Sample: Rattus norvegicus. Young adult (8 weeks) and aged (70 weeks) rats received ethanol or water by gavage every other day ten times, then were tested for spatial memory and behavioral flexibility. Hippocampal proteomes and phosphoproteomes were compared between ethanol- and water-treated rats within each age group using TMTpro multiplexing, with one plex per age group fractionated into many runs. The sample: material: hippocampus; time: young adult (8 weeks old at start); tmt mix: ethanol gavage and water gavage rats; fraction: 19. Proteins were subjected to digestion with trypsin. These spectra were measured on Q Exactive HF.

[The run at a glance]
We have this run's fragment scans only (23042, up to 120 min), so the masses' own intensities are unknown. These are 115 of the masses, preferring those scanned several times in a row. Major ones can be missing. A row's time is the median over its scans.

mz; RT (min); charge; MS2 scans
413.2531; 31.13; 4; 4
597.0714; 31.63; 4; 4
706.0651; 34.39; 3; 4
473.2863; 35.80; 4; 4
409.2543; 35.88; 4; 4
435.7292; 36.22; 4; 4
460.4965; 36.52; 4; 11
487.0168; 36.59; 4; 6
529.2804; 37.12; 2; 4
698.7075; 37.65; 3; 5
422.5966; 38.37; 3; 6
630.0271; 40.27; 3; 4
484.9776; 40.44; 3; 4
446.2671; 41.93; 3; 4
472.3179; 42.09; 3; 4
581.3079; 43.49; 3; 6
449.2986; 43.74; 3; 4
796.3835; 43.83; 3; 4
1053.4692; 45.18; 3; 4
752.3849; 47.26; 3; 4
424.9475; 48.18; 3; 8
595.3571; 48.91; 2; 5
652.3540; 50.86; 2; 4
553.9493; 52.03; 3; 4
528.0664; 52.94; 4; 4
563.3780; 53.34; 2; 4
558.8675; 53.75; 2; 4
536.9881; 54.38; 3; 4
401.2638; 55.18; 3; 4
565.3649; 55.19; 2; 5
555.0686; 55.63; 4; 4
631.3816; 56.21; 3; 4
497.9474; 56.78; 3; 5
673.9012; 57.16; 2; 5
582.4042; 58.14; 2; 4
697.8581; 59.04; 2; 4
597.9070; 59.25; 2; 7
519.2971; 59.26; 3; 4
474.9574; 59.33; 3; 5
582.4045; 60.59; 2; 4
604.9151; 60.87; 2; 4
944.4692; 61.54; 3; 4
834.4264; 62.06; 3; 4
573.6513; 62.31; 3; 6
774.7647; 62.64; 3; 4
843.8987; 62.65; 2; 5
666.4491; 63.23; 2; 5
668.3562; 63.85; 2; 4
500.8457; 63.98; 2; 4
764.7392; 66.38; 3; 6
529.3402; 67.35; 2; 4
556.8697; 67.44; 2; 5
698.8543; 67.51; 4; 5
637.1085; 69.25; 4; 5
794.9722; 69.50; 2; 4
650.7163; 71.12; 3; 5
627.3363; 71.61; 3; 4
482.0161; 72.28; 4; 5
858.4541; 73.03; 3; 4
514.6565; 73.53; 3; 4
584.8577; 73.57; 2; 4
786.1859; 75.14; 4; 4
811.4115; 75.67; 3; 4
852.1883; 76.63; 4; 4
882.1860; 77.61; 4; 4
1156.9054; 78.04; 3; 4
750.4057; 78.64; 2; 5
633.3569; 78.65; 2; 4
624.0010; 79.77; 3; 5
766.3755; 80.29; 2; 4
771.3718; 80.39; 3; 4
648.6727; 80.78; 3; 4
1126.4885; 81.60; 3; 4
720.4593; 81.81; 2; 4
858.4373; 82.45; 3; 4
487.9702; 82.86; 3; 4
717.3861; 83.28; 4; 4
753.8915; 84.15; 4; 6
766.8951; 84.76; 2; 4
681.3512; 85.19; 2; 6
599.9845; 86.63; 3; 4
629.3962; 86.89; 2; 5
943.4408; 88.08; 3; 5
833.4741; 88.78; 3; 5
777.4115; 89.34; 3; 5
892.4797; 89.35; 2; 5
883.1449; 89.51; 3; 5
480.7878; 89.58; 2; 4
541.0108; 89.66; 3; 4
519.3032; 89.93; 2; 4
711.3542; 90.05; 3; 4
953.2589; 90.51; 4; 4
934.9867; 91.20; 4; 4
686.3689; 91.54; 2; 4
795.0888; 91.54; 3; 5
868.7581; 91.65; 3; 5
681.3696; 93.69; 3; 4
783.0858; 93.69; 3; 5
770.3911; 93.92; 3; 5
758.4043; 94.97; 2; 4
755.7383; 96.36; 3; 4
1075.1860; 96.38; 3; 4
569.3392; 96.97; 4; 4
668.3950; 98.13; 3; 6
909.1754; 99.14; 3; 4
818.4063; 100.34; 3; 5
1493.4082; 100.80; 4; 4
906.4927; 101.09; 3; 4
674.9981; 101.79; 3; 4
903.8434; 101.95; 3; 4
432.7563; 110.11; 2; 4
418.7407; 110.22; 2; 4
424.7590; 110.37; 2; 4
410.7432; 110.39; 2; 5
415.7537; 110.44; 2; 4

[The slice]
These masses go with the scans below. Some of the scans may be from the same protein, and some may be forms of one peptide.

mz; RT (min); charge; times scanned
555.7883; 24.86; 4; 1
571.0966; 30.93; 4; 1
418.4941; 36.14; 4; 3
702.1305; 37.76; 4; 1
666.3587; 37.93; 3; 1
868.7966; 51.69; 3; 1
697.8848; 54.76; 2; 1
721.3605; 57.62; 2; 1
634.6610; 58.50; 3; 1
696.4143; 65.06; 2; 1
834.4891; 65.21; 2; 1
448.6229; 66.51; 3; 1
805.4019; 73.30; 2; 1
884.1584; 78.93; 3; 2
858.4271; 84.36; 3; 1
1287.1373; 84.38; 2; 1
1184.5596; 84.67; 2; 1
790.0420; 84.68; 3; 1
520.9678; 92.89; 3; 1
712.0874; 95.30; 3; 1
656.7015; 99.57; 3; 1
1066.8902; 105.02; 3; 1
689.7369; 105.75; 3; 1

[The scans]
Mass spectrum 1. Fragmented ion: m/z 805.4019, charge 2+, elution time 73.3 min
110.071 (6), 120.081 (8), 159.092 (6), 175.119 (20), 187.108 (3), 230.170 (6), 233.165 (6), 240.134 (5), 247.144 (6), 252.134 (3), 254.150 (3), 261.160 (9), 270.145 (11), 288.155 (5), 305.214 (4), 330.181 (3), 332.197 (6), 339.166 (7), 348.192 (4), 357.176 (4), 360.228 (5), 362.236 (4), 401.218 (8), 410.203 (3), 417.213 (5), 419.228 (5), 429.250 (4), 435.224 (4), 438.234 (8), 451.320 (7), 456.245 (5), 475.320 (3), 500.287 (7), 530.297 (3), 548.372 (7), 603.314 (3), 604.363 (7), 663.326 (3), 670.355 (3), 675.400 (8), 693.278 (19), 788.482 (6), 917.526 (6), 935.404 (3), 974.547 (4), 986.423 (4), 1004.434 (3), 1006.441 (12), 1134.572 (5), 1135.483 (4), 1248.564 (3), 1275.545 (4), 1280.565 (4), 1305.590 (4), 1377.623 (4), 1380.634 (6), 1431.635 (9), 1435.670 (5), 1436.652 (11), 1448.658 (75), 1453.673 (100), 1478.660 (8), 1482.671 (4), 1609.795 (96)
Explained peaks: 175.119 (y1 +R), 693.278 (y5), 935.404 (y7 +LE), 1006.441 (y8 +A), 1135.483 (y9 +E), 1248.564 (y10 +L), 362.236 (b1 +[+304.2071]-G), 475.320 (b2 +L), 604.363 (b3 +E), 675.400 (b4 +A), 788.482 (b5 +L), 917.526 (b6 +E), 974.547 (b7 +G), 1134.572 (b8 +C[+57.0215]), 1609.795 (precursor), 159.092 (imm(W)), 305.214 (intact tag)
Proposed sequence: [+304.2071]-GLEALEGC[+57.0215]WDR (99%)

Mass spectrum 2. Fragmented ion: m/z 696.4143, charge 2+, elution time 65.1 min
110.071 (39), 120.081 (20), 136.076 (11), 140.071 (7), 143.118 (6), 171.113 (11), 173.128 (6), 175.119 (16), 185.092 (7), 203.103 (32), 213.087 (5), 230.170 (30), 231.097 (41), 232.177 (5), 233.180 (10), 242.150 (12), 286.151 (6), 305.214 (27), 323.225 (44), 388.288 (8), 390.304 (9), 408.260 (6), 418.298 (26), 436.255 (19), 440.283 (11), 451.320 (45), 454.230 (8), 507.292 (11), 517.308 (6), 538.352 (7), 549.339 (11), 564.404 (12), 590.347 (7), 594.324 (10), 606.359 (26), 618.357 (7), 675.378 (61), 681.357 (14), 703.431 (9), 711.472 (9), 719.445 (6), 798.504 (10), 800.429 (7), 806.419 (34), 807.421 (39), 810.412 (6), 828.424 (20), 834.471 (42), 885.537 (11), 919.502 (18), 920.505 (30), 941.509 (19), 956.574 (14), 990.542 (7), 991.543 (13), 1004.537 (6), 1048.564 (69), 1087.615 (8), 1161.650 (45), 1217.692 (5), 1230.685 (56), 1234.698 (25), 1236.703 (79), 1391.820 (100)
Explained peaks: 451.320 (y1 +K[+304.2071]), 564.404 (y2 +L), 711.472 (y3 +F), 798.504 (y4 +S), 885.537 (y5 +S), 956.574 (y6 +A), 436.255 (b1 +[+304.2071]-M), 507.292 (b2 +A), 594.324 (b3 +S), 681.357 (b4 +S), 828.424 (b5 +F), 941.509 (b6 +L), 810.412 (b5-H2O), 408.260 (a1), 800.429 (a5), 1391.820 (precursor), 120.081 (imm(F)), 305.214 (intact tag)
Proposed sequence: [+304.2071]-MASSFLK[+304.2071] (99%)

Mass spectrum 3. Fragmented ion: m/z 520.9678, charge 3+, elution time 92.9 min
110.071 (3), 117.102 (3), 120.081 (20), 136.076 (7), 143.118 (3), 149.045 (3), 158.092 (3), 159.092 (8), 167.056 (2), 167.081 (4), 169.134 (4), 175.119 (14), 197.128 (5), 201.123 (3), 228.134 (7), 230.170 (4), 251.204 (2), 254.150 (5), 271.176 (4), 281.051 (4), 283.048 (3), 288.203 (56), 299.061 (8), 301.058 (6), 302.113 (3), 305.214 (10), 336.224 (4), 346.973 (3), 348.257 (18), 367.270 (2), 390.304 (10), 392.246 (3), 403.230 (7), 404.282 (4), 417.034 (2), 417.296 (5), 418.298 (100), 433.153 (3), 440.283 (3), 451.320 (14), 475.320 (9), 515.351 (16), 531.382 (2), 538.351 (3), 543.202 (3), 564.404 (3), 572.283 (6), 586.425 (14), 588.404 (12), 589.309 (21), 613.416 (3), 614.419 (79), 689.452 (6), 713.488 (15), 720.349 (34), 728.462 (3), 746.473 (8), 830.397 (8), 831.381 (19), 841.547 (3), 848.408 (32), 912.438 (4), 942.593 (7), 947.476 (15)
Explained peaks: 175.119 (y1 +R), 288.203 (y2 +L), 403.230 (y3 +D), 589.309 (y4 +W), 720.349 (y5 +M), 848.408 (y6 +Q), 947.476 (y7 +V), 418.298 (b1 +[+304.2071]-L), 515.351 (b2 +P), 614.419 (b3 +V), 713.488 (b4 +V), 841.547 (b5 +Q), 158.092 (y1-NH3), 271.176 (y2-NH3), 572.283 (y4-NH3), 830.397 (y6-H2O), 831.381 (y6-NH3), 390.304 (a1), 586.425 (a3), 169.134 (internal PV-CO), 197.128 (internal PV), 228.134 (internal VQ), 302.113 (internal WD), 433.153 (internal MWD), 159.092 (imm(W)), 305.214 (intact tag)
Proposed sequence: [+304.2071]-LPVVQMWDLR (99%)

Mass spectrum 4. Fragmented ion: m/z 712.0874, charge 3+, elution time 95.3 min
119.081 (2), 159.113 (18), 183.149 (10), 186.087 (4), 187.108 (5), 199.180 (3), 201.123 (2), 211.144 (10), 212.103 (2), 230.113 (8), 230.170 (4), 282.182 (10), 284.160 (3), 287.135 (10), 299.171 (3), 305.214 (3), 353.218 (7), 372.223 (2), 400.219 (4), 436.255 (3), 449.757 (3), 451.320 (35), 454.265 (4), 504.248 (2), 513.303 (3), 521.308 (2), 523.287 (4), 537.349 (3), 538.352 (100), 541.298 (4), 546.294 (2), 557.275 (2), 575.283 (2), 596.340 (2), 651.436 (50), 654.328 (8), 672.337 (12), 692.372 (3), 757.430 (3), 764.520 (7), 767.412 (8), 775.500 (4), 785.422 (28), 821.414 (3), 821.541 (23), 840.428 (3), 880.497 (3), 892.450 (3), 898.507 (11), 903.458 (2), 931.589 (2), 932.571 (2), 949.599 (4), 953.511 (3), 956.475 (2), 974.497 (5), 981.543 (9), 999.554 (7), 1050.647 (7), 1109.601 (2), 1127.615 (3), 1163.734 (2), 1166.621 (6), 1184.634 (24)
Explained peaks: 451.320 (y1 +K[+304.2071]), 538.352 (y2 +S), 651.436 (y3 +I), 764.520 (y4 +L), 821.541 (y5 +G), 949.599 (y6 +Q), 1050.647 (y7 +T), 1163.734 (y8 +I), 187.108 (b2 +SV), 284.160 (b3 +P), 931.589 (y6-H2O), 932.571 (y6-NH3), 521.308 (b6-H2O), 840.428 (b9-H2O), 953.511 (b10-H2O), 159.113 (a2), 183.149 (internal PL-CO), 186.087 (internal QG), 201.123 (internal IS), 211.144 (internal PL), 212.103 (internal TQ-H2O), 230.113 (internal TQ), 282.182 (internal PLA), 287.135 (internal TQG), 299.171 (internal QGL), 353.218 (internal PLAA), 400.219 (internal ITQG), 454.265 (internal PLAAT), 541.298 (internal PLAATS), 305.214 (intact tag)
Proposed sequence: SVPLAATSMLITQGLISK[+304.2071] (99%)

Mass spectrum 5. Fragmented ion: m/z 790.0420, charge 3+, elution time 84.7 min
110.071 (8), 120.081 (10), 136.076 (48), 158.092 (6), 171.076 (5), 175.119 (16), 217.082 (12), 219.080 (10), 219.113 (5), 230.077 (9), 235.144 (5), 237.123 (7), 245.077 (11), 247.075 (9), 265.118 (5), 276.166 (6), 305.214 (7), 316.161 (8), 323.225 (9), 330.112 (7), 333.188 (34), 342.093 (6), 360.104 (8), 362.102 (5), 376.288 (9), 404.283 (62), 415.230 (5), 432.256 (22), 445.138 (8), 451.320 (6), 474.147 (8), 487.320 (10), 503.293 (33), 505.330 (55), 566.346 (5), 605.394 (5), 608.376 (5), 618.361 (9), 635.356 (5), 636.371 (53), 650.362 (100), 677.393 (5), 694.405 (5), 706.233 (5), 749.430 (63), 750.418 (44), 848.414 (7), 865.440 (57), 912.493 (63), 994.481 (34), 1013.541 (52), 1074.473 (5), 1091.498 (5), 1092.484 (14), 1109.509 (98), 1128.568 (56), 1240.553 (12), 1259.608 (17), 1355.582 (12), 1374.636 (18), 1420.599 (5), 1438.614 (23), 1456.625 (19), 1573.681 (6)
Explained peaks: 175.119 (y1 +R), 276.166 (y2 +T), 333.188 (y3 +G), 432.256 (y4 +V), 503.293 (y5 +A), 650.362 (y6 +F), 749.430 (y7 +V), 912.493 (y8 +Y), 1013.541 (y9 +T), 1128.568 (y10 +D), 1259.608 (y11 +M), 1374.636 (y12 +D), 404.283 (b1 +[+304.2071]-V), 505.330 (b2 +T), 636.371 (b3 +M), 750.418 (b4 +N), 865.440 (b5 +D), 994.481 (b6 +E), 1109.509 (b7 +D), 1240.553 (b8 +M), 1355.582 (b9 +D), 1456.625 (b10 +T), 158.092 (y1-NH3), 316.161 (y3-NH3), 415.230 (y4-NH3), 487.320 (b2-H2O), 618.361 (b3-H2O), 848.414 (b5-NH3), 1091.498 (b7-H2O), 1092.484 (b7-NH3), 1438.614 (b10-H2O), 376.288 (a1), 608.376 (a3), 217.082 (internal DT), 219.080 (internal DM-CO), 219.113 (internal FA), 230.077 (internal ND), 237.123 (internal TY-CO), 245.077 (internal DE), 247.075 (internal DM), 265.118 (internal TY), 342.093 (internal DED-H2O), 360.104 (internal DED), 362.102 (internal DMD), 474.147 (internal NDED), 120.081 (imm(F)), 136.076 (imm(Y)), 305.214 (intact tag)
Proposed sequence: [+304.2071]-VTMNDEDMDTYVFAVGTR (99%)

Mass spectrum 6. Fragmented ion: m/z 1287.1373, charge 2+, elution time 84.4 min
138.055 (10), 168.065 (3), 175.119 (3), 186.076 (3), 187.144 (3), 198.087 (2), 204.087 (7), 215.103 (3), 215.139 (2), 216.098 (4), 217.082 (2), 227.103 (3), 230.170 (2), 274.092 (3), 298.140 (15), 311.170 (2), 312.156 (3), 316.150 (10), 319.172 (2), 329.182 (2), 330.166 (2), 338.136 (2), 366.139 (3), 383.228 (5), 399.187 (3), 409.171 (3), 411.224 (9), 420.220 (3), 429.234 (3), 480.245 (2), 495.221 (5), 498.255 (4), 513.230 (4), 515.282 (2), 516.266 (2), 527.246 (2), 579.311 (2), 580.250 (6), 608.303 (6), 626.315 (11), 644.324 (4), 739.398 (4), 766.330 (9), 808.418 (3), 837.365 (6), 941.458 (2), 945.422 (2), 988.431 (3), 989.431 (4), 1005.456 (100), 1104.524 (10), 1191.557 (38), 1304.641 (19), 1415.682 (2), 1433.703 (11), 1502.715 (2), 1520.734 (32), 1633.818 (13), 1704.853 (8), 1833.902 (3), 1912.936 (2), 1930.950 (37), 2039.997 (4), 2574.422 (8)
Explained peaks: 175.119 (y1 +R), 319.172 (y3 +SG), 420.220 (y4 +T), 580.250 (y5 +C[+57.0215]), 766.330 (y6 +W), 837.365 (y7 +A), 1005.456 (y9 +PA), 1104.524 (y10 +V), 1191.557 (y11 +S), 1304.641 (y12 +I), 215.103 (b2 +VD), 316.150 (b3 +T), 429.234 (b4 +L), 516.266 (b5 +S), 644.324 (b6 +Q), 941.458 (b9 +PEA), 988.431 (y9-NH3), 1415.682 (y13-NH3), 1502.715 (y14-NH3), 1912.936 (y18-NH3), 2039.997 (y19-H2O), 298.140 (b3-H2O), 411.224 (b4-H2O), 498.255 (b5-H2O), 626.315 (b6-H2O), 187.144 (internal TL-CO), 198.087 (internal SQ-H2O), 215.139 (internal TL), 216.098 (internal SQ), 217.082 (internal DT), 227.103 (internal PE), 311.170 (internal LSQ-H2O), 312.156 (internal DTL-H2O), 329.182 (internal LSQ), 330.166 (internal DTL)
Proposed sequence: VDTLSQPEALSQISVPAAWC[+57.0215]TSGR (99%)

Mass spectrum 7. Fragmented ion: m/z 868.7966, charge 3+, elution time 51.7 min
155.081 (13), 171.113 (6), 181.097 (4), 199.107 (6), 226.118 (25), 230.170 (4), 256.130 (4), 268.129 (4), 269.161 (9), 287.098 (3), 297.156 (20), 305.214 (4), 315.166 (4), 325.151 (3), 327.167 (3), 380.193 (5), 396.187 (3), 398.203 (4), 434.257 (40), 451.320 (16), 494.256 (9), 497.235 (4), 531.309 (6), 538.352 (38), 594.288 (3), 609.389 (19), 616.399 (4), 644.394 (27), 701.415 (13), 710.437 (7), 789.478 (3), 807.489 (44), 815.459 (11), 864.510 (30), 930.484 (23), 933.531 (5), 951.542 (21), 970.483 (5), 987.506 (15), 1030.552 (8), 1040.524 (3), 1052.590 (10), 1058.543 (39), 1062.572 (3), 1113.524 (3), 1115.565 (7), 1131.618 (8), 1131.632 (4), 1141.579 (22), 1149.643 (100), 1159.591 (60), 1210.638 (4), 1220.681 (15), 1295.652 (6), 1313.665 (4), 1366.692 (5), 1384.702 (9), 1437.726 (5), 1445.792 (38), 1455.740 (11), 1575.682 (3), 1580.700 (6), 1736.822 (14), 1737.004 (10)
Explained peaks: 451.320 (y1 +K[+304.2071]), 538.352 (y2 +S), 609.389 (y3 +A), 710.437 (y4 +T), 807.489 (y5 +P), 864.510 (y6 +G), 951.542 (y7 +S), 1052.590 (y8 +T), 1149.643 (y9 +P), 1220.681 (y10 +A), 1445.792 (y13 +PGA), 434.257 (b1 +[+304.2071]-E), 531.309 (b2 +P), 644.394 (b3 +L), 701.415 (b4 +G), 815.459 (b5 +N), 930.484 (b6 +D), 987.506 (b7 +G), 1058.543 (b8 +A), 1159.591 (b9 +T), 1313.665 (b11 +PG), 1384.702 (b12 +A), 1455.740 (b13 +A), 789.478 (y5-H2O), 933.531 (y7-H2O), 1131.632 (y9-H2O), 970.483 (b7-NH3), 1040.524 (b8-H2O), 1141.579 (b9-H2O), 1295.652 (b11-H2O), 1366.692 (b12-H2O), 1437.726 (b13-H2O), 616.399 (a3), 1030.552 (a8), 155.081 (internal PG), 171.113 (internal LG), 181.097 (internal TP-H2O), 199.107 (internal TP), 226.118 (internal PGA), 256.130 (internal TPG), 287.098 (internal GND), 297.156 (internal PGAA), 327.167 (internal GATP), 497.235 (internal PLGND), 305.214 (intact tag)
Proposed sequence: [+304.2071]-EPLGNDGATPGAAPTSGPTASK[+304.2071] (99%)

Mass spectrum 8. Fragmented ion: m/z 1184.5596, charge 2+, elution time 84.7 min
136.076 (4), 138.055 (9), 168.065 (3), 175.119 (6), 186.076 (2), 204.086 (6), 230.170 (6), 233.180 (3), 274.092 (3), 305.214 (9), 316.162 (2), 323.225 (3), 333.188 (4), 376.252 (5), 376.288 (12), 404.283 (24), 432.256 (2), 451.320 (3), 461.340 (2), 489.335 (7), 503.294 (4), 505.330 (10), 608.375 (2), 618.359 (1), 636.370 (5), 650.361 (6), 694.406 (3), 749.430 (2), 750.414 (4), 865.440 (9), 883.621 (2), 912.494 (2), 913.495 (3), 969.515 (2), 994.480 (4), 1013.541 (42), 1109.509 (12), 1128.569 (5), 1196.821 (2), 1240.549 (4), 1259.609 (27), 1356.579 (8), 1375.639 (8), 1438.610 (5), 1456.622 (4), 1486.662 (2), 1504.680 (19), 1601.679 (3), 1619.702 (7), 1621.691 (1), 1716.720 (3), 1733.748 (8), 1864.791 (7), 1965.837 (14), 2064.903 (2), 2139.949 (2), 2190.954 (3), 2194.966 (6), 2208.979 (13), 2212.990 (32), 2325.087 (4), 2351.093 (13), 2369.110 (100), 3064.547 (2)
The same neutral mass as scan 5, in a different charge state and at about the same time. Shared peaks include scan 5's y4, y5, y6, y7, y8, y9, y10 and y11.
Explained peaks: 175.119 (y1 +R), 333.188 (y3 +GT), 432.256 (y4 +V), 503.294 (y5 +A), 650.361 (y6 +F), 749.430 (y7 +V), 912.494 (y8 +Y), 1013.541 (y9 +T), 1128.569 (y10 +D), 1259.609 (y11 +M), 404.283 (b1 +[+304.2071]-V), 505.330 (b2 +T), 636.370 (b3 +M), 750.414 (b4 +N), 865.440 (b5 +D), 994.480 (b6 +E), 1109.509 (b7 +D), 1240.549 (b8 +M), 1456.622 (b10 +DT), 1619.702 (b11 +Y), 316.162 (y3-NH3), 1486.662 (y13-NH3), 618.359 (b3-H2O), 1438.610 (b10-H2O), 1601.679 (b11-H2O), 376.288 (a1), 608.375 (a3), 136.076 (imm(Y)), 305.214 (intact tag)
Proposed sequence: [+304.2071]-VTMNDEDMDTYVFAVGTR (99%)

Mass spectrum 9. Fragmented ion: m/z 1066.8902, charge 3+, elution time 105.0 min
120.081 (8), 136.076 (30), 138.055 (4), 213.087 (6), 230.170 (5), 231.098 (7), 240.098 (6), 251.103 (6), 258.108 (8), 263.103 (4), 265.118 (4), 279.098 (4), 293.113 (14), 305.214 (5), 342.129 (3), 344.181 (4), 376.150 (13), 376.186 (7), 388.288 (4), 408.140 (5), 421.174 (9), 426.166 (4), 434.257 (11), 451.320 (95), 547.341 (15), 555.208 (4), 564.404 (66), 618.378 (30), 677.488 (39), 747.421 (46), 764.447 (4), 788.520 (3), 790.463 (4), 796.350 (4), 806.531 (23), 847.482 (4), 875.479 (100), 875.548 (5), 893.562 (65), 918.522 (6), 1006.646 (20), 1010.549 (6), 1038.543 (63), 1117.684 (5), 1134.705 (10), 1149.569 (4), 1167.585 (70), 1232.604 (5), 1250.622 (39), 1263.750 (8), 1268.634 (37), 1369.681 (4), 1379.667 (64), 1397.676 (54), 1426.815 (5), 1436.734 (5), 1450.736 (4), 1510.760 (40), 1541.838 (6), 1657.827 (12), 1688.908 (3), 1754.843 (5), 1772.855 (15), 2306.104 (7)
Explained peaks: 451.320 (y1 +K[+304.2071]), 564.404 (y2 +L), 677.488 (y3 +L), 806.531 (y4 +E), 893.562 (y5 +S), 1006.646 (y6 +L), 1134.705 (y7 +Q), 1263.750 (y8 +E), 1426.815 (y9 +Y), 1541.838 (y10 +D), 1688.908 (y11 +F), 434.257 (b1 +[+304.2071]-E), 547.341 (b2 +L), 618.378 (b3 +A), 747.421 (b4 +E), 875.479 (b5 +Q), 1038.543 (b6 +Y), 1167.585 (b7 +E), 1268.634 (b8 +T), 1397.676 (b9 +E), 1510.760 (b10 +L), 1657.827 (b11 +F), 1772.855 (b12 +D), 2306.104 (b16), 788.520 (y4-H2O), 875.548 (y5-H2O), 1117.684 (y7-NH3), 1149.569 (b7-H2O), 1250.622 (b8-H2O), 1379.667 (b9-H2O), 1754.843 (b12-H2O), 847.482 (a5), 1010.549 (a6), 1369.681 (a9), 213.087 (internal ET-H2O), 231.098 (internal ET), 240.098 (internal EQ-H2O), 251.103 (internal DY-CO), 258.108 (internal EQ), 263.103 (internal FD), 265.118 (internal YE-CO), 279.098 (internal DY), 293.113 (internal YE), 344.181 (internal TEL), 376.186 (internal LFD), 408.140 (internal DYE), 421.174 (internal EQY), 426.166 (internal FDY), 555.208 (internal FDYE), 120.081 (imm(F)), 136.076 (imm(Y)), 305.214 (intact tag)
Proposed sequence: [+304.2071]-ELAEQYETELFDYEQLSELLK[+304.2071] (99%)

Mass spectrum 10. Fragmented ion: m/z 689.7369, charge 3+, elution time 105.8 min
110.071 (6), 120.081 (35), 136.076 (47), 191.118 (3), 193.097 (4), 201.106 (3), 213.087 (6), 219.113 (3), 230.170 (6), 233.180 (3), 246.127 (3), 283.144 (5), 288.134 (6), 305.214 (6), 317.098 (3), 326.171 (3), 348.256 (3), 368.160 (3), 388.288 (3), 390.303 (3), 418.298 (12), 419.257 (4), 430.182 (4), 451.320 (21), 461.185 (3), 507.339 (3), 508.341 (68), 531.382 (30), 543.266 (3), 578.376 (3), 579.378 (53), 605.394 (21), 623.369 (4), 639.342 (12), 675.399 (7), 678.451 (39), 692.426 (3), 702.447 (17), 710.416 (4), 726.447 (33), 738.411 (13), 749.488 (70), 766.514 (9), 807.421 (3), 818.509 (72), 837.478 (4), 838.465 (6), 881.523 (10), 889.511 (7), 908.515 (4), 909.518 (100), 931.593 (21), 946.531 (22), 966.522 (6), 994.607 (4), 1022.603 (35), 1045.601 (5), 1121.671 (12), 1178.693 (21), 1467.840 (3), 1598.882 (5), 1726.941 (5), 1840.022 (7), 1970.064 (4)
Explained peaks: 451.320 (y1 +K[+304.2071]), 508.341 (y2 +G), 579.378 (y3 +A), 726.447 (y4 +F), 889.511 (y5 +Y), 946.531 (y6 +G), 1045.601 (y7 +V), 418.298 (b1 +[+304.2071]-L), 531.382 (b2 +I), 678.451 (b3 +F), 749.488 (b4 +A), 909.518 (b5 +C[+57.0215]), 1022.603 (b6 +I), 1121.671 (b7 +V), 1178.693 (b8 +G), 1598.882 (b12-H2O), 390.303 (a1), 881.523 (a5), 994.607 (a6), 191.118 (internal FA-CO), 219.113 (internal FA), 368.160 (internal GYF), 120.081 (imm(F)), 136.076 (imm(Y)), 305.214 (intact tag)
Proposed sequence: [+304.2071]-LIFAC[+57.0215]IVGYFAGK[+304.2071] (99%)

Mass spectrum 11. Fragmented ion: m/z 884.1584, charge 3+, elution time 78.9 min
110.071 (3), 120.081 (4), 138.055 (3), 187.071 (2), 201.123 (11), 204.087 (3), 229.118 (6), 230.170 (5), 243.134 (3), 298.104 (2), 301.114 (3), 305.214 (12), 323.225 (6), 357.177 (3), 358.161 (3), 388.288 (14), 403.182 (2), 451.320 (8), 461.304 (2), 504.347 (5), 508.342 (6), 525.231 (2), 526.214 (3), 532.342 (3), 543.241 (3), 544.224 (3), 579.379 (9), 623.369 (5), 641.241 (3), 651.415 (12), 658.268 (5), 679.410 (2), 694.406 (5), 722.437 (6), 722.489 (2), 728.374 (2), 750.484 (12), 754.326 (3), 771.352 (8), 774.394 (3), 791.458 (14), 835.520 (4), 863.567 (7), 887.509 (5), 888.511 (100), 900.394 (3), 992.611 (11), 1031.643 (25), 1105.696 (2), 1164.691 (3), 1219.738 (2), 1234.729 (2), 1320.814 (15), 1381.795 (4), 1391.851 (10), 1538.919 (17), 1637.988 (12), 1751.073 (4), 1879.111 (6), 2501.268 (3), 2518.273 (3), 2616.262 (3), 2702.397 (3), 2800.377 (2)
Explained peaks: 451.320 (y1 +K[+304.2071]), 579.379 (y2 +Q), 694.406 (y3 +D), 791.458 (y4 +P), 888.511 (y5 +P), 1320.814 (y6 +K[+304.2071]), 1391.851 (y7 +A), 1538.919 (y8 +F), 1637.988 (y9 +V), 1751.073 (y10 +I), 229.118 (b2 +DL), 358.161 (b3 +E), 544.224 (b5 +GE), 658.268 (b6 +N), 771.352 (b7 +I), 900.394 (b8 +E), 526.214 (b5-H2O), 641.241 (b6-NH3), 754.326 (b7-NH3), 201.123 (a2), 187.071 (internal EG), 243.134 (internal LE), 301.114 (internal GEN), 357.177 (internal ENI), 504.347 (internal AK[+304.2071]), 651.415 (internal FAK[+304.2071]), 750.484 (internal VFAK[+304.2071]), 120.081 (imm(F)), 305.214 (intact tag)
Proposed sequence: DLEGENIEIVFAK[+304.2071]PPDQK[+304.2071] (99%)

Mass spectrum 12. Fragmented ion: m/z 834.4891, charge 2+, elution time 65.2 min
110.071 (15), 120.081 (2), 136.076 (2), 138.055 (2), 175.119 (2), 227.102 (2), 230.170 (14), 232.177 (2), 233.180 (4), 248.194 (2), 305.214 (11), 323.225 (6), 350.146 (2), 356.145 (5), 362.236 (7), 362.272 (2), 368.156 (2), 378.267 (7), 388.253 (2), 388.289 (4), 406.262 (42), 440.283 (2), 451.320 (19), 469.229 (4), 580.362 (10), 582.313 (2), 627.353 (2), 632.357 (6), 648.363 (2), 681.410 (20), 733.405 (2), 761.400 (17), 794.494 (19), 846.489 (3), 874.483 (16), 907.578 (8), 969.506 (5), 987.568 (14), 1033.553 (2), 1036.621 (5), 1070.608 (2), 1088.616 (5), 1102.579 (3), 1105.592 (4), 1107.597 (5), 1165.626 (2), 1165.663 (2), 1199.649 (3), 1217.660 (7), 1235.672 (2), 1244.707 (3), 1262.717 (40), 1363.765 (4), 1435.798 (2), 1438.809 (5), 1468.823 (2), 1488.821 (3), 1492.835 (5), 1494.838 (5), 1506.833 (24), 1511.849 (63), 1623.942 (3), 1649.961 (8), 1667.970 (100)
Explained peaks: 451.320 (y1 +K[+304.2071]), 580.362 (y2 +E), 681.410 (y3 +T), 794.494 (y4 +L), 907.578 (y5 +I), 1036.621 (y6 +E), 1165.663 (y7 +E), 1262.717 (y8 +P), 406.262 (b1 +[+304.2071]-T), 632.357 (b3 +PE), 761.400 (b4 +E), 874.483 (b5 +I), 987.568 (b6 +L), 1088.616 (b7 +T), 1217.660 (b8 +E), 1244.707 (y8-H2O), 1070.608 (b7-H2O), 1199.649 (b8-H2O), 378.267 (a1), 733.405 (a4), 846.489 (a5), 1667.970 (precursor), 227.102 (internal PE), 356.145 (internal PEE), 469.229 (internal PEEI), 582.313 (internal PEEIL), 305.214 (intact tag)
Proposed sequence: [+304.2071]-TPEEILTEK[+304.2071] (99%)

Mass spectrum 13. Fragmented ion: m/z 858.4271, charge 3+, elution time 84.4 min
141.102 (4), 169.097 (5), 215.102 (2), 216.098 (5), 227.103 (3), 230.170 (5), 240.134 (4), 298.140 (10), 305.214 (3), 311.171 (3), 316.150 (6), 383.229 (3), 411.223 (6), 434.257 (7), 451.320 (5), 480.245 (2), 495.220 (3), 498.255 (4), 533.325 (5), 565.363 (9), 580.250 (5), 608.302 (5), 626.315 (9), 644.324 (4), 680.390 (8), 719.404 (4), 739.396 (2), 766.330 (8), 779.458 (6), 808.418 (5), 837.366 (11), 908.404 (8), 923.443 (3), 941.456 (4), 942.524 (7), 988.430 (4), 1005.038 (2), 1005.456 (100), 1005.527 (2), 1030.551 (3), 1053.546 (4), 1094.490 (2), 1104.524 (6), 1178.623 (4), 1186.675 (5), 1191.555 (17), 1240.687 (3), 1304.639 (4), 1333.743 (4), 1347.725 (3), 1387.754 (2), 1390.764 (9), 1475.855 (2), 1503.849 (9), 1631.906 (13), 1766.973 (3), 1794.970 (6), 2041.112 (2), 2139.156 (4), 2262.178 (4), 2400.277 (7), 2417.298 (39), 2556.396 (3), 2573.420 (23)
Same neutral mass as scan 6, at another charge and at about the same time. Shared peaks include that scan's b9, y5, y6, y7, y9, y10, y11 and y12.
Explained peaks: 580.250 (y5), 766.330 (y6 +W), 837.366 (y7 +A), 908.404 (y8 +A), 1005.456 (y9 +P), 1104.524 (y10 +V), 1191.555 (y11 +S), 1304.639 (y12 +I), 215.102 (b2 +VD), 316.150 (b3 +T), 644.324 (b6 +LSQ), 941.456 (b9 +PEA), 988.430 (y9-NH3), 298.140 (b3-H2O), 411.223 (b4-H2O), 498.255 (b5-H2O), 626.315 (b6-H2O), 923.443 (b9-H2O), 141.102 (internal PA-CO), 169.097 (internal PA), 216.098 (internal SQ), 227.103 (internal PE), 240.134 (internal PAA)
Proposed sequence: VDTLSQPEALSQISVPAAWC[+57.0215]TSGR (99%)

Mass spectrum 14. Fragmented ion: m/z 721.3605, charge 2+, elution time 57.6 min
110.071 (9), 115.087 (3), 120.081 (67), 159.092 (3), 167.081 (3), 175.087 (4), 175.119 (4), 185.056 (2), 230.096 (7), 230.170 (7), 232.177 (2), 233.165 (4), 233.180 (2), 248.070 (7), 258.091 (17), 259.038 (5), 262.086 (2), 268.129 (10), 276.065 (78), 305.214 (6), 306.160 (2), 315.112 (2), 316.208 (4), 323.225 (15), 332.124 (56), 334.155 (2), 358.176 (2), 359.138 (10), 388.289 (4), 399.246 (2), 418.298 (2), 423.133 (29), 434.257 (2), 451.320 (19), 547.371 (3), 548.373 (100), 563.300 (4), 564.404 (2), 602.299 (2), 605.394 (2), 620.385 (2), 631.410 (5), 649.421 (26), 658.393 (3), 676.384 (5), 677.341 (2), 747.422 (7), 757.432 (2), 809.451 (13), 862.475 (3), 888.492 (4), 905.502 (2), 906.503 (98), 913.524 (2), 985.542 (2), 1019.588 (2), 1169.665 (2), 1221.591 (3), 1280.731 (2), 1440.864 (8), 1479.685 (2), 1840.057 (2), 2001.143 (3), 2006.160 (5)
Explained peaks: -
Proposed sequence: unidentified

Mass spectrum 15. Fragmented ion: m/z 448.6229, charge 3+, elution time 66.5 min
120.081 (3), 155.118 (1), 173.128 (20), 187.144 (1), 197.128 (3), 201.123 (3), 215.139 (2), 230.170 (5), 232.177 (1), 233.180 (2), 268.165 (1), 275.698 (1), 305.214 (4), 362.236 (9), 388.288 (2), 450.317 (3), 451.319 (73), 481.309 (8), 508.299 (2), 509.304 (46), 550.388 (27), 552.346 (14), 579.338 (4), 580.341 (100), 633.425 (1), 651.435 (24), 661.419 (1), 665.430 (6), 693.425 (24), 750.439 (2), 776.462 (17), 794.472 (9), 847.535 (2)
Explained peaks: 451.319 (y1 +K[+304.2071]), 550.388 (y2 +V), 275.698 (y2^2+), 651.435 (y3 +T), 362.236 (b1 +[+304.2071]-G), 509.304 (b2 +F), 580.341 (b3 +A), 693.425 (b4 +I), 794.472 (b5 +T), 633.425 (y3-H2O), 776.462 (b5-H2O), 481.309 (a2), 552.346 (a3), 665.430 (a4), 173.128 (internal TV-CO), 187.144 (internal IT-CO), 197.128 (internal IT-H2O), 201.123 (internal TV), 215.139 (internal IT), 120.081 (imm(F)), 305.214 (intact tag)
Proposed sequence: [+304.2071]-GFAITVK[+304.2071] (99%)

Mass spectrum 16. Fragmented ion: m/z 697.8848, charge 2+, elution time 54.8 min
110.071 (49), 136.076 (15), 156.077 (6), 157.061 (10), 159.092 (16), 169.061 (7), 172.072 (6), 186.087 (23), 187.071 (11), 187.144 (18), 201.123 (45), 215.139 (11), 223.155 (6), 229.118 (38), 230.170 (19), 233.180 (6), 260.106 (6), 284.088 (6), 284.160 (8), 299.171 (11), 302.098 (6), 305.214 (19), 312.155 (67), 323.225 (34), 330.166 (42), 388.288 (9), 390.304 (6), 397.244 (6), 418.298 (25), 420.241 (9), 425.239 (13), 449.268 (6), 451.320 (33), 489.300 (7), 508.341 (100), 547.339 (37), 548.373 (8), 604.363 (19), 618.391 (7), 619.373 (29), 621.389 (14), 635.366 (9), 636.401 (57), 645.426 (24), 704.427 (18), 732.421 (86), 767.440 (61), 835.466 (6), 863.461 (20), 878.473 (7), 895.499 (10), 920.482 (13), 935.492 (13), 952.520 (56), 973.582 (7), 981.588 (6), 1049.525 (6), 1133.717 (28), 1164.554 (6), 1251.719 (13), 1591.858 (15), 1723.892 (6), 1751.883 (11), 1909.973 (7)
Explained peaks: 451.320 (y1 +K[+304.2071]), 508.341 (y2 +G), 636.401 (y3 +Q), 767.440 (y4 +M), 895.499 (y5 +Q), 952.520 (y6 +G), 229.118 (b2 +DL), 330.166 (b3 +T), 618.391 (y3-H2O), 619.373 (y3-NH3), 878.473 (y5-NH3), 935.492 (y6-NH3), 312.155 (b3-H2O), 425.239 (b4-H2O), 201.123 (a2), 186.087 (internal GQ), 187.144 (internal LT-CO), 215.139 (internal LT), 260.106 (internal QM), 299.171 (internal IGQ), 305.214 (intact tag)
Proposed sequence: DLTIGQMQGK[+304.2071] (99%)

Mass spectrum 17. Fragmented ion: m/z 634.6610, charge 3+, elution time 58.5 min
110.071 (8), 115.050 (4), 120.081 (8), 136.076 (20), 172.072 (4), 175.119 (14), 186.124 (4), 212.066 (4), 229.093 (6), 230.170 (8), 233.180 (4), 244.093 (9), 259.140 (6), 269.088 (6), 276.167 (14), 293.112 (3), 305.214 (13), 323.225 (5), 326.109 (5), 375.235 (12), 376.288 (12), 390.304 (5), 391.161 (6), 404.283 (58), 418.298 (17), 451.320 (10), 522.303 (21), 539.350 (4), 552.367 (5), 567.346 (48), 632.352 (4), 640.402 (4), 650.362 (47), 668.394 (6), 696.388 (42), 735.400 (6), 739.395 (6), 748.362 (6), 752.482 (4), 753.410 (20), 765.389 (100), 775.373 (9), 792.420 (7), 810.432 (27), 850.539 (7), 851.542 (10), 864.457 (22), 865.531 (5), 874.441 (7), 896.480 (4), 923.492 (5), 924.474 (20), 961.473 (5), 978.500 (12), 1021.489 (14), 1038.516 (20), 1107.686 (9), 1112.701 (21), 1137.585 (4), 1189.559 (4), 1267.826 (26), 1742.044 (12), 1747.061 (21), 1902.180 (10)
Explained peaks: 175.119 (y1 +R), 276.167 (y2 +T), 375.235 (y3 +V), 522.303 (y4 +F), 650.362 (y5 +Q), 765.389 (y6 +D), 864.457 (y7 +V), 978.500 (y8 +N), 404.283 (b1 +[+304.2071]-V), 567.346 (b2 +Y), 696.388 (b3 +E), 753.410 (b4 +G), 810.432 (b5 +G), 924.474 (b6 +N), 1038.516 (b7 +N), 1137.585 (b8 +V), 259.140 (y2-NH3), 632.352 (y5-H2O), 748.362 (y6-NH3), 961.473 (y8-NH3), 1189.559 (y11-NH3), 735.400 (b4-H2O), 792.420 (b5-H2O), 1021.489 (b7-NH3), 376.288 (a1), 539.350 (a2), 668.394 (a3), 896.480 (a6), 115.050 (internal GG), 172.072 (internal GN), 229.093 (internal NN), 244.093 (internal DQ), 293.112 (internal YE), 391.161 (internal DQF), 120.081 (imm(F)), 136.076 (imm(Y)), 305.214 (intact tag)
Proposed sequence: [+304.2071]-VYEGGNNVDQFVTR (99%)

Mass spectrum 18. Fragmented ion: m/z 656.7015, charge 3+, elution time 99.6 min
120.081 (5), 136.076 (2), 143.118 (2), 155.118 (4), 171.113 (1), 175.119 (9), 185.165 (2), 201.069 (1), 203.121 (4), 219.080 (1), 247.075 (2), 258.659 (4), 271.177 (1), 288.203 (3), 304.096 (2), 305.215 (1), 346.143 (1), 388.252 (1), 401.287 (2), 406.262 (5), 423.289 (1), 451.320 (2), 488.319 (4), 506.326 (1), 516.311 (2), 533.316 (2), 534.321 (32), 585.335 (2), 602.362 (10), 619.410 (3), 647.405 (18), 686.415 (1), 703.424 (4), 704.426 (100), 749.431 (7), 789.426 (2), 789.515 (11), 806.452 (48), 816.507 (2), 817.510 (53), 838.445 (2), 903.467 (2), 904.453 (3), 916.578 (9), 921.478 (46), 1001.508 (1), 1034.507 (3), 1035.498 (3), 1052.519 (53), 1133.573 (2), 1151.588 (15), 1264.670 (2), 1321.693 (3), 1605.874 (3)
Explained peaks: 175.119 (y1 +R), 288.203 (y2 +L), 401.287 (y3 +L), 488.319 (y4 +S), 602.362 (y5 +N), 749.431 (y6 +F), 806.452 (y7 +G), 921.478 (y8 +D), 1052.519 (y9 +M), 1151.588 (y10 +V), 1264.670 (y11 +L), 1321.693 (y12 +G), 406.262 (b1 +[+304.2071]-T), 534.321 (b2 +Q), 647.405 (b3 +L), 704.426 (b4 +G), 817.510 (b5 +L), 916.578 (b6 +V), 271.177 (y2-NH3), 585.335 (y5-NH3), 789.426 (y7-NH3), 903.467 (y8-H2O), 904.453 (y8-NH3), 1034.507 (y9-H2O), 1035.498 (y9-NH3), 1133.573 (y10-H2O), 516.311 (b2-H2O), 686.415 (b4-H2O), 506.326 (a2), 619.410 (a3), 789.515 (a5), 143.118 (internal LG-CO), 171.113 (internal LG), 219.080 (internal MD-CO), 247.075 (internal MD), 304.096 (internal MDG), 346.143 (internal VMD), 120.081 (imm(F)), 305.215 (intact tag)
Proposed sequence: [+304.2071]-TQLGLVMDGFNSLLR (99%)

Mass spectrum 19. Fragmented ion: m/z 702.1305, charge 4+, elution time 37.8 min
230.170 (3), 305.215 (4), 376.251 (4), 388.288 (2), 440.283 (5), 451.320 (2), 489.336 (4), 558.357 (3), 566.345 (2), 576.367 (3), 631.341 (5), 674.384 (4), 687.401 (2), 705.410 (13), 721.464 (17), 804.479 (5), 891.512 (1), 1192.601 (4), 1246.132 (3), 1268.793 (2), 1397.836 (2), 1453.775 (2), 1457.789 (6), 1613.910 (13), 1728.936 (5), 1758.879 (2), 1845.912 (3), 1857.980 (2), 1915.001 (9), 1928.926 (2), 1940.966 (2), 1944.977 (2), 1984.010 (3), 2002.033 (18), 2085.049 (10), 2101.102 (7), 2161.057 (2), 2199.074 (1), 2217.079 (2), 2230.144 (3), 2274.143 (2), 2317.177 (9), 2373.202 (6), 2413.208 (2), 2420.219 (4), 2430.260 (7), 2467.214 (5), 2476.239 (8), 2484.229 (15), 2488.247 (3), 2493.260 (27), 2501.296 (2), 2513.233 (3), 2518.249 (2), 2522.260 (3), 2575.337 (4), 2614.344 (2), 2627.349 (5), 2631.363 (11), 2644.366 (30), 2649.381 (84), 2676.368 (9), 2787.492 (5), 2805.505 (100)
Explained peaks: 451.320 (y1 +K[+304.2071]), 721.464 (y3 +NR), 1268.793 (y5 +K[+304.2071]D), 1397.836 (y6 +E), 1613.910 (y8 +SE), 1728.936 (y9 +D), 1857.980 (y10 +E), 1915.001 (y11 +G), 2002.033 (y12 +S), 2101.102 (y13 +V), 2230.144 (y14 +E), 2317.177 (y15 +S), 2430.260 (y16 +L), 376.251 (b1 +[+304.2071]-A), 489.336 (b2 +L), 576.367 (b3 +S), 705.410 (b4 +E), 804.479 (b5 +V), 891.512 (b6 +S), 1192.601 (b9 +GED), 2085.049 (b14), 2199.074 (b15 +N), 1984.010 (y12-H2O), 558.357 (b3-H2O), 687.401 (b4-H2O), 2805.505 (precursor), 305.215 (intact tag)
Proposed sequence: [+304.2071]-ALSEVSGEDSEEK[+304.2071]DNRK[+304.2071] (99%)

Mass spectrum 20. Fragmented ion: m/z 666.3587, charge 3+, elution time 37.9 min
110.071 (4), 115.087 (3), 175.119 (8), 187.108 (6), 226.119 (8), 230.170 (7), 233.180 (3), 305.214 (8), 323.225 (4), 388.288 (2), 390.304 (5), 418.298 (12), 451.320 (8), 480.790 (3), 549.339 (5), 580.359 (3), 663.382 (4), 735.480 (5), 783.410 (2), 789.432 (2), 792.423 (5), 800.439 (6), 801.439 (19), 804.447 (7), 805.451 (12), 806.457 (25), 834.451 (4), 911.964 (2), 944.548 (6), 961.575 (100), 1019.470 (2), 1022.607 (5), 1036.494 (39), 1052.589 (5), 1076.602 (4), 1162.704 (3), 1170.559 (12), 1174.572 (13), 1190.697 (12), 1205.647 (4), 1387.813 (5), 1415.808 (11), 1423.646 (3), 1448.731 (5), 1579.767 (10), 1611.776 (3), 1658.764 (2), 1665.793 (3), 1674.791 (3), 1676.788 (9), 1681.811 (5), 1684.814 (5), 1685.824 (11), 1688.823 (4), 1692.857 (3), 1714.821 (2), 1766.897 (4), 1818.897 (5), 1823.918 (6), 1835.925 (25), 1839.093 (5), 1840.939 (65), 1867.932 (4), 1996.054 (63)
Explained peaks: 175.119 (y1 +R), 735.480 (y3 +K[+304.2071]Q), 961.575 (y5 +PE), 1076.602 (y6 +D), 1205.647 (y7 +E), 1448.731 (y9 +NE), 1579.767 (y10 +M), 418.298 (b1 +[+304.2071]-I), 549.339 (b2 +M), 663.382 (b3 +N), 792.423 (b4 +E), 1036.494 (b6 +ED), 944.548 (y5-NH3), 1019.470 (b6-NH3), 390.304 (a1), 305.214 (intact tag)
Proposed sequence: [+304.2071]-IMNEEDPEK[+304.2071]QR (99%)

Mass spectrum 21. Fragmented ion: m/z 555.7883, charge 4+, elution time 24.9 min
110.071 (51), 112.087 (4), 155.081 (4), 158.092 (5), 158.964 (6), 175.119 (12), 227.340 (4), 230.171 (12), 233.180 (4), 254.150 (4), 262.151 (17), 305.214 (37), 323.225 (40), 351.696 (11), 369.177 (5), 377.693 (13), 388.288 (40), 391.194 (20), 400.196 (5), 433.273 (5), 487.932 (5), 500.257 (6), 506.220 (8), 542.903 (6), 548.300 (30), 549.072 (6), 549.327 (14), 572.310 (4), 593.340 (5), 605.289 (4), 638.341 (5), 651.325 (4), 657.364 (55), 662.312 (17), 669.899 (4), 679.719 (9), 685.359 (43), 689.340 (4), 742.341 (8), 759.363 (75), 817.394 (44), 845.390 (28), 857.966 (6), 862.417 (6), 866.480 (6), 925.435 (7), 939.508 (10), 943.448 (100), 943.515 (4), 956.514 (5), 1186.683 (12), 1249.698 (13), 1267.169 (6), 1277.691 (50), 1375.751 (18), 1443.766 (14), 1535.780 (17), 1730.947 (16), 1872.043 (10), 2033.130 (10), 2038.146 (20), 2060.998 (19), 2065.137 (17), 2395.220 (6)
Explained peaks: 175.119 (y1 +R), 262.151 (y2 +S), 391.194 (y3 +E), 506.220 (y4 +N[+0.9840]), 605.289 (y5 +V), 662.312 (y6 +G), 759.363 (y7 +P), 943.448 (y9 +PS), 1375.751 (y10 +K[+304.2071]), 1535.780 (y11 +C[+57.0215]), 433.273 (b1 +[+304.2071]-Q), 548.300 (b2 +D), 685.359 (b3 +H), 845.390 (b4 +C[+57.0215]), 1277.691 (b5 +K[+304.2071]), 487.932 (b7^3+ +PS), 857.966 (b10^2+ +PGV), 572.310 (b10^3+), 158.092 (y1-NH3), 742.341 (y7-NH3), 925.435 (y9-H2O), 1443.766 (b7-H2O), 657.364 (a3), 817.394 (a4), 1249.698 (a5), 155.081 (internal PG), 254.150 (internal PGV), 369.177 (internal PGVN[+0.9840]), 593.340 (internal C[+57.0215]K[+304.2071]), 110.071 (imm(H)), 112.087 (imm(R-NH3)), 305.214 (intact tag)
Proposed sequence: [+304.2071]-QDHC[+57.0215]K[+304.2071]PSPGVN[+0.9840]ESR (99%)

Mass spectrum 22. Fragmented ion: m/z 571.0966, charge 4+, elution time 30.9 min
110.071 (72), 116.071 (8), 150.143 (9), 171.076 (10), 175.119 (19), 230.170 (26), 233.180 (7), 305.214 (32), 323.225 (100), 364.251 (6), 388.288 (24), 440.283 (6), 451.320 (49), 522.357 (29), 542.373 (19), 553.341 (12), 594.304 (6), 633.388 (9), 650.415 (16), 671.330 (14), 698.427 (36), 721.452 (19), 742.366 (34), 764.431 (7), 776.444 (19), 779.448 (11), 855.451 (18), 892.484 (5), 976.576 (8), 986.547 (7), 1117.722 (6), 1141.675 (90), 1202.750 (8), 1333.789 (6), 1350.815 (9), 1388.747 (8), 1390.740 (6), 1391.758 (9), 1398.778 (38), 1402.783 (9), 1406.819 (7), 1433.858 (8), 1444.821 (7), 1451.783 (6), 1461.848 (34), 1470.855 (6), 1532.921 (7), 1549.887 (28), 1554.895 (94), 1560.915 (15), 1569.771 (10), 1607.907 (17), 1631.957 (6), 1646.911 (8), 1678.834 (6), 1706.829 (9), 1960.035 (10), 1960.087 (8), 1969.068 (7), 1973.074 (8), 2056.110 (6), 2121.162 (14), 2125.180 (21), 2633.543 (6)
Explained peaks: 451.320 (y1 +K[+304.2071]), 522.357 (y2 +A), 650.415 (y3 +Q), 721.452 (y4 +A), 1202.750 (b5), 1333.789 (b6 +M), 1461.848 (b7 +Q), 1560.915 (b8 +V), 1631.957 (b9 +A), 633.388 (y3-NH3), 1444.821 (b7-NH3), 1433.858 (a7), 1532.921 (a8), 110.071 (imm(H)), 305.214 (intact tag)
Proposed sequence: [+304.2071]-K[+304.2071]HQISMQVAQAK[+304.2071] (99%)

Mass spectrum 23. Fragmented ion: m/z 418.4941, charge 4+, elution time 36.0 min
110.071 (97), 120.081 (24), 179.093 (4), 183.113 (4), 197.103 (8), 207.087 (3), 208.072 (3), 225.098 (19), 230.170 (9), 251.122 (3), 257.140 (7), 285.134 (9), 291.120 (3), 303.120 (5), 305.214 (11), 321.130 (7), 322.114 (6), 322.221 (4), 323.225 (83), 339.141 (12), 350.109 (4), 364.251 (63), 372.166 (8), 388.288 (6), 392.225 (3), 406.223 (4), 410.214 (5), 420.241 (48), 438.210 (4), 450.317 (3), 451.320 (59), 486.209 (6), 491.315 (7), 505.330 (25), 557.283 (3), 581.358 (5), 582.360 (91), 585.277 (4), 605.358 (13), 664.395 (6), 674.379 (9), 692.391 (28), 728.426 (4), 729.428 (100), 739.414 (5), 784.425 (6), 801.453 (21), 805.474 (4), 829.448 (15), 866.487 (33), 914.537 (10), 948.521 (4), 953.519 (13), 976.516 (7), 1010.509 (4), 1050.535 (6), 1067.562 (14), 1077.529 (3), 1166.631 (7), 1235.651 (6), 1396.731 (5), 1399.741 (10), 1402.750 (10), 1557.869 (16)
Explained peaks: 451.320 (y1 +K[+304.2071]), 582.360 (y2 +M), 729.428 (y3 +F), 866.487 (y4 +H), 953.519 (y5 +S), 1067.562 (y6 +N), 1166.631 (y7 +V), 505.330 (b2 +[+304.2071]-LS), 805.474 (b5 +VNS), 1050.535 (y6-NH3), 1235.651 (y8-H2O), 197.103 (internal SH-CO), 207.087 (internal SH-H2O), 225.098 (internal SH), 257.140 (internal HF-CO), 285.134 (internal HF), 321.130 (internal NSH-H2O), 339.141 (internal NSH), 372.166 (internal SHF), 438.210 (internal VNSH), 486.209 (internal NSHF), 110.071 (imm(H)), 120.081 (imm(F)), 305.214 (intact tag)
Proposed sequence: [+304.2071]-LSVNSHFMK[+304.2071] (99%)

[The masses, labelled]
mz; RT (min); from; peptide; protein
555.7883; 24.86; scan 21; [+304.2071]-QDHC[+57.0215]K[+304.2071]PSPGVN[+0.9840]ESR; Necab2
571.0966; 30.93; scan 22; [+304.2071]-K[+304.2071]HQISMQVAQAK[+304.2071]; Agpat4
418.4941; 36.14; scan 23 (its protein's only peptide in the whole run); [+304.2071]-LSVNSHFMK[+304.2071]; Ndufab1 (rests on one peptide)
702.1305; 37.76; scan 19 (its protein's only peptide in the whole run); [+304.2071]-ALSEVSGEDSEEK[+304.2071]DNRK[+304.2071]; Lrrc8c (rests on one peptide)
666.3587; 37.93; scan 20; [+304.2071]-IMNEEDPEK[+304.2071]QR; Ccdc47
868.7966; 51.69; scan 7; [+304.2071]-EPLGNDGATPGAAPTSGPTASK[+304.2071]; Vps11
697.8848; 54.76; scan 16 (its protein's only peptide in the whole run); DLTIGQMQGK[+304.2071]; Ppme1 (rests on one peptide)
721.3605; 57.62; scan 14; unassigned; -
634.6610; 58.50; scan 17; [+304.2071]-VYEGGNNVDQFVTR; Necab2
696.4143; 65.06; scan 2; [+304.2071]-MASSFLK[+304.2071]; Ces1c
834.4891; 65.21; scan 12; [+304.2071]-TPEEILTEK[+304.2071]; Ces1c
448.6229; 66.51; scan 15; [+304.2071]-GFAITVK[+304.2071]; Agpat4
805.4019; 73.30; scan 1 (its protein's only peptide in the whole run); [+304.2071]-GLEALEGC[+57.0215]WDR; Tmem121b (rests on one peptide)
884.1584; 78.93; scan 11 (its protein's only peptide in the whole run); DLEGENIEIVFAK[+304.2071]PPDQK[+304.2071]; Syncrip (rests on one peptide)
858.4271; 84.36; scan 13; VDTLSQPEALSQISVPAAWC[+57.0215]TSGR; Necab2
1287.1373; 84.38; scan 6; VDTLSQPEALSQISVPAAWC[+57.0215]TSGR; Necab2
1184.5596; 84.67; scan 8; [+304.2071]-VTMNDEDMDTYVFAVGTR; Ccdc47
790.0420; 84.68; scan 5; [+304.2071]-VTMNDEDMDTYVFAVGTR; Ccdc47
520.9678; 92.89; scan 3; [+304.2071]-LPVVQMWDLR; Sec31a
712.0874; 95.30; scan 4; SVPLAATSMLITQGLISK[+304.2071]; Ociad1
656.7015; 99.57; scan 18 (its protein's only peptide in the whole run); [+304.2071]-TQLGLVMDGFNSLLR; Sacm1l (rests on one peptide)
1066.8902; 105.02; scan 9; [+304.2071]-ELAEQYETELFDYEQLSELLK[+304.2071]; Dock1
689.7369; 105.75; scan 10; [+304.2071]-LIFAC[+57.0215]IVGYFAGK[+304.2071]; Ociad1

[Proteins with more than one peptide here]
- Scans 2 and 12: 2 peptides of Carboxylesterase 1C (Ces1c, P10959). These scans cover residues 317-325 and 362-368 of its 549 residues.
- Scans 4 and 10: 2 peptides of OCIA domain-containing protein 1 (Ociad1, Q5XIG4). These scans cover residues 47-64 and 79-91 of its 247 residues.
- Scans 5, 8 and 20: 2 peptides of PAT complex subunit CCDC47 (Ccdc47, Q5U2X6). These scans cover residues 249-266 and 444-454 of its 483 residues.
- Scans 6, 13, 17 and 21: 3 peptides of N-terminal EF-hand calcium-binding protein 2 (Necab2, F1LQY6). These scans cover residues 157-170, 203-216 and 365-388 of its 389 residues.
- Scans 15 and 22: 2 peptides of 1-acyl-sn-glycerol-3-phosphate acyltransferase delta (Agpat4, Q924S1). These scans cover residues 184-195 and 210-216 of its 378 residues.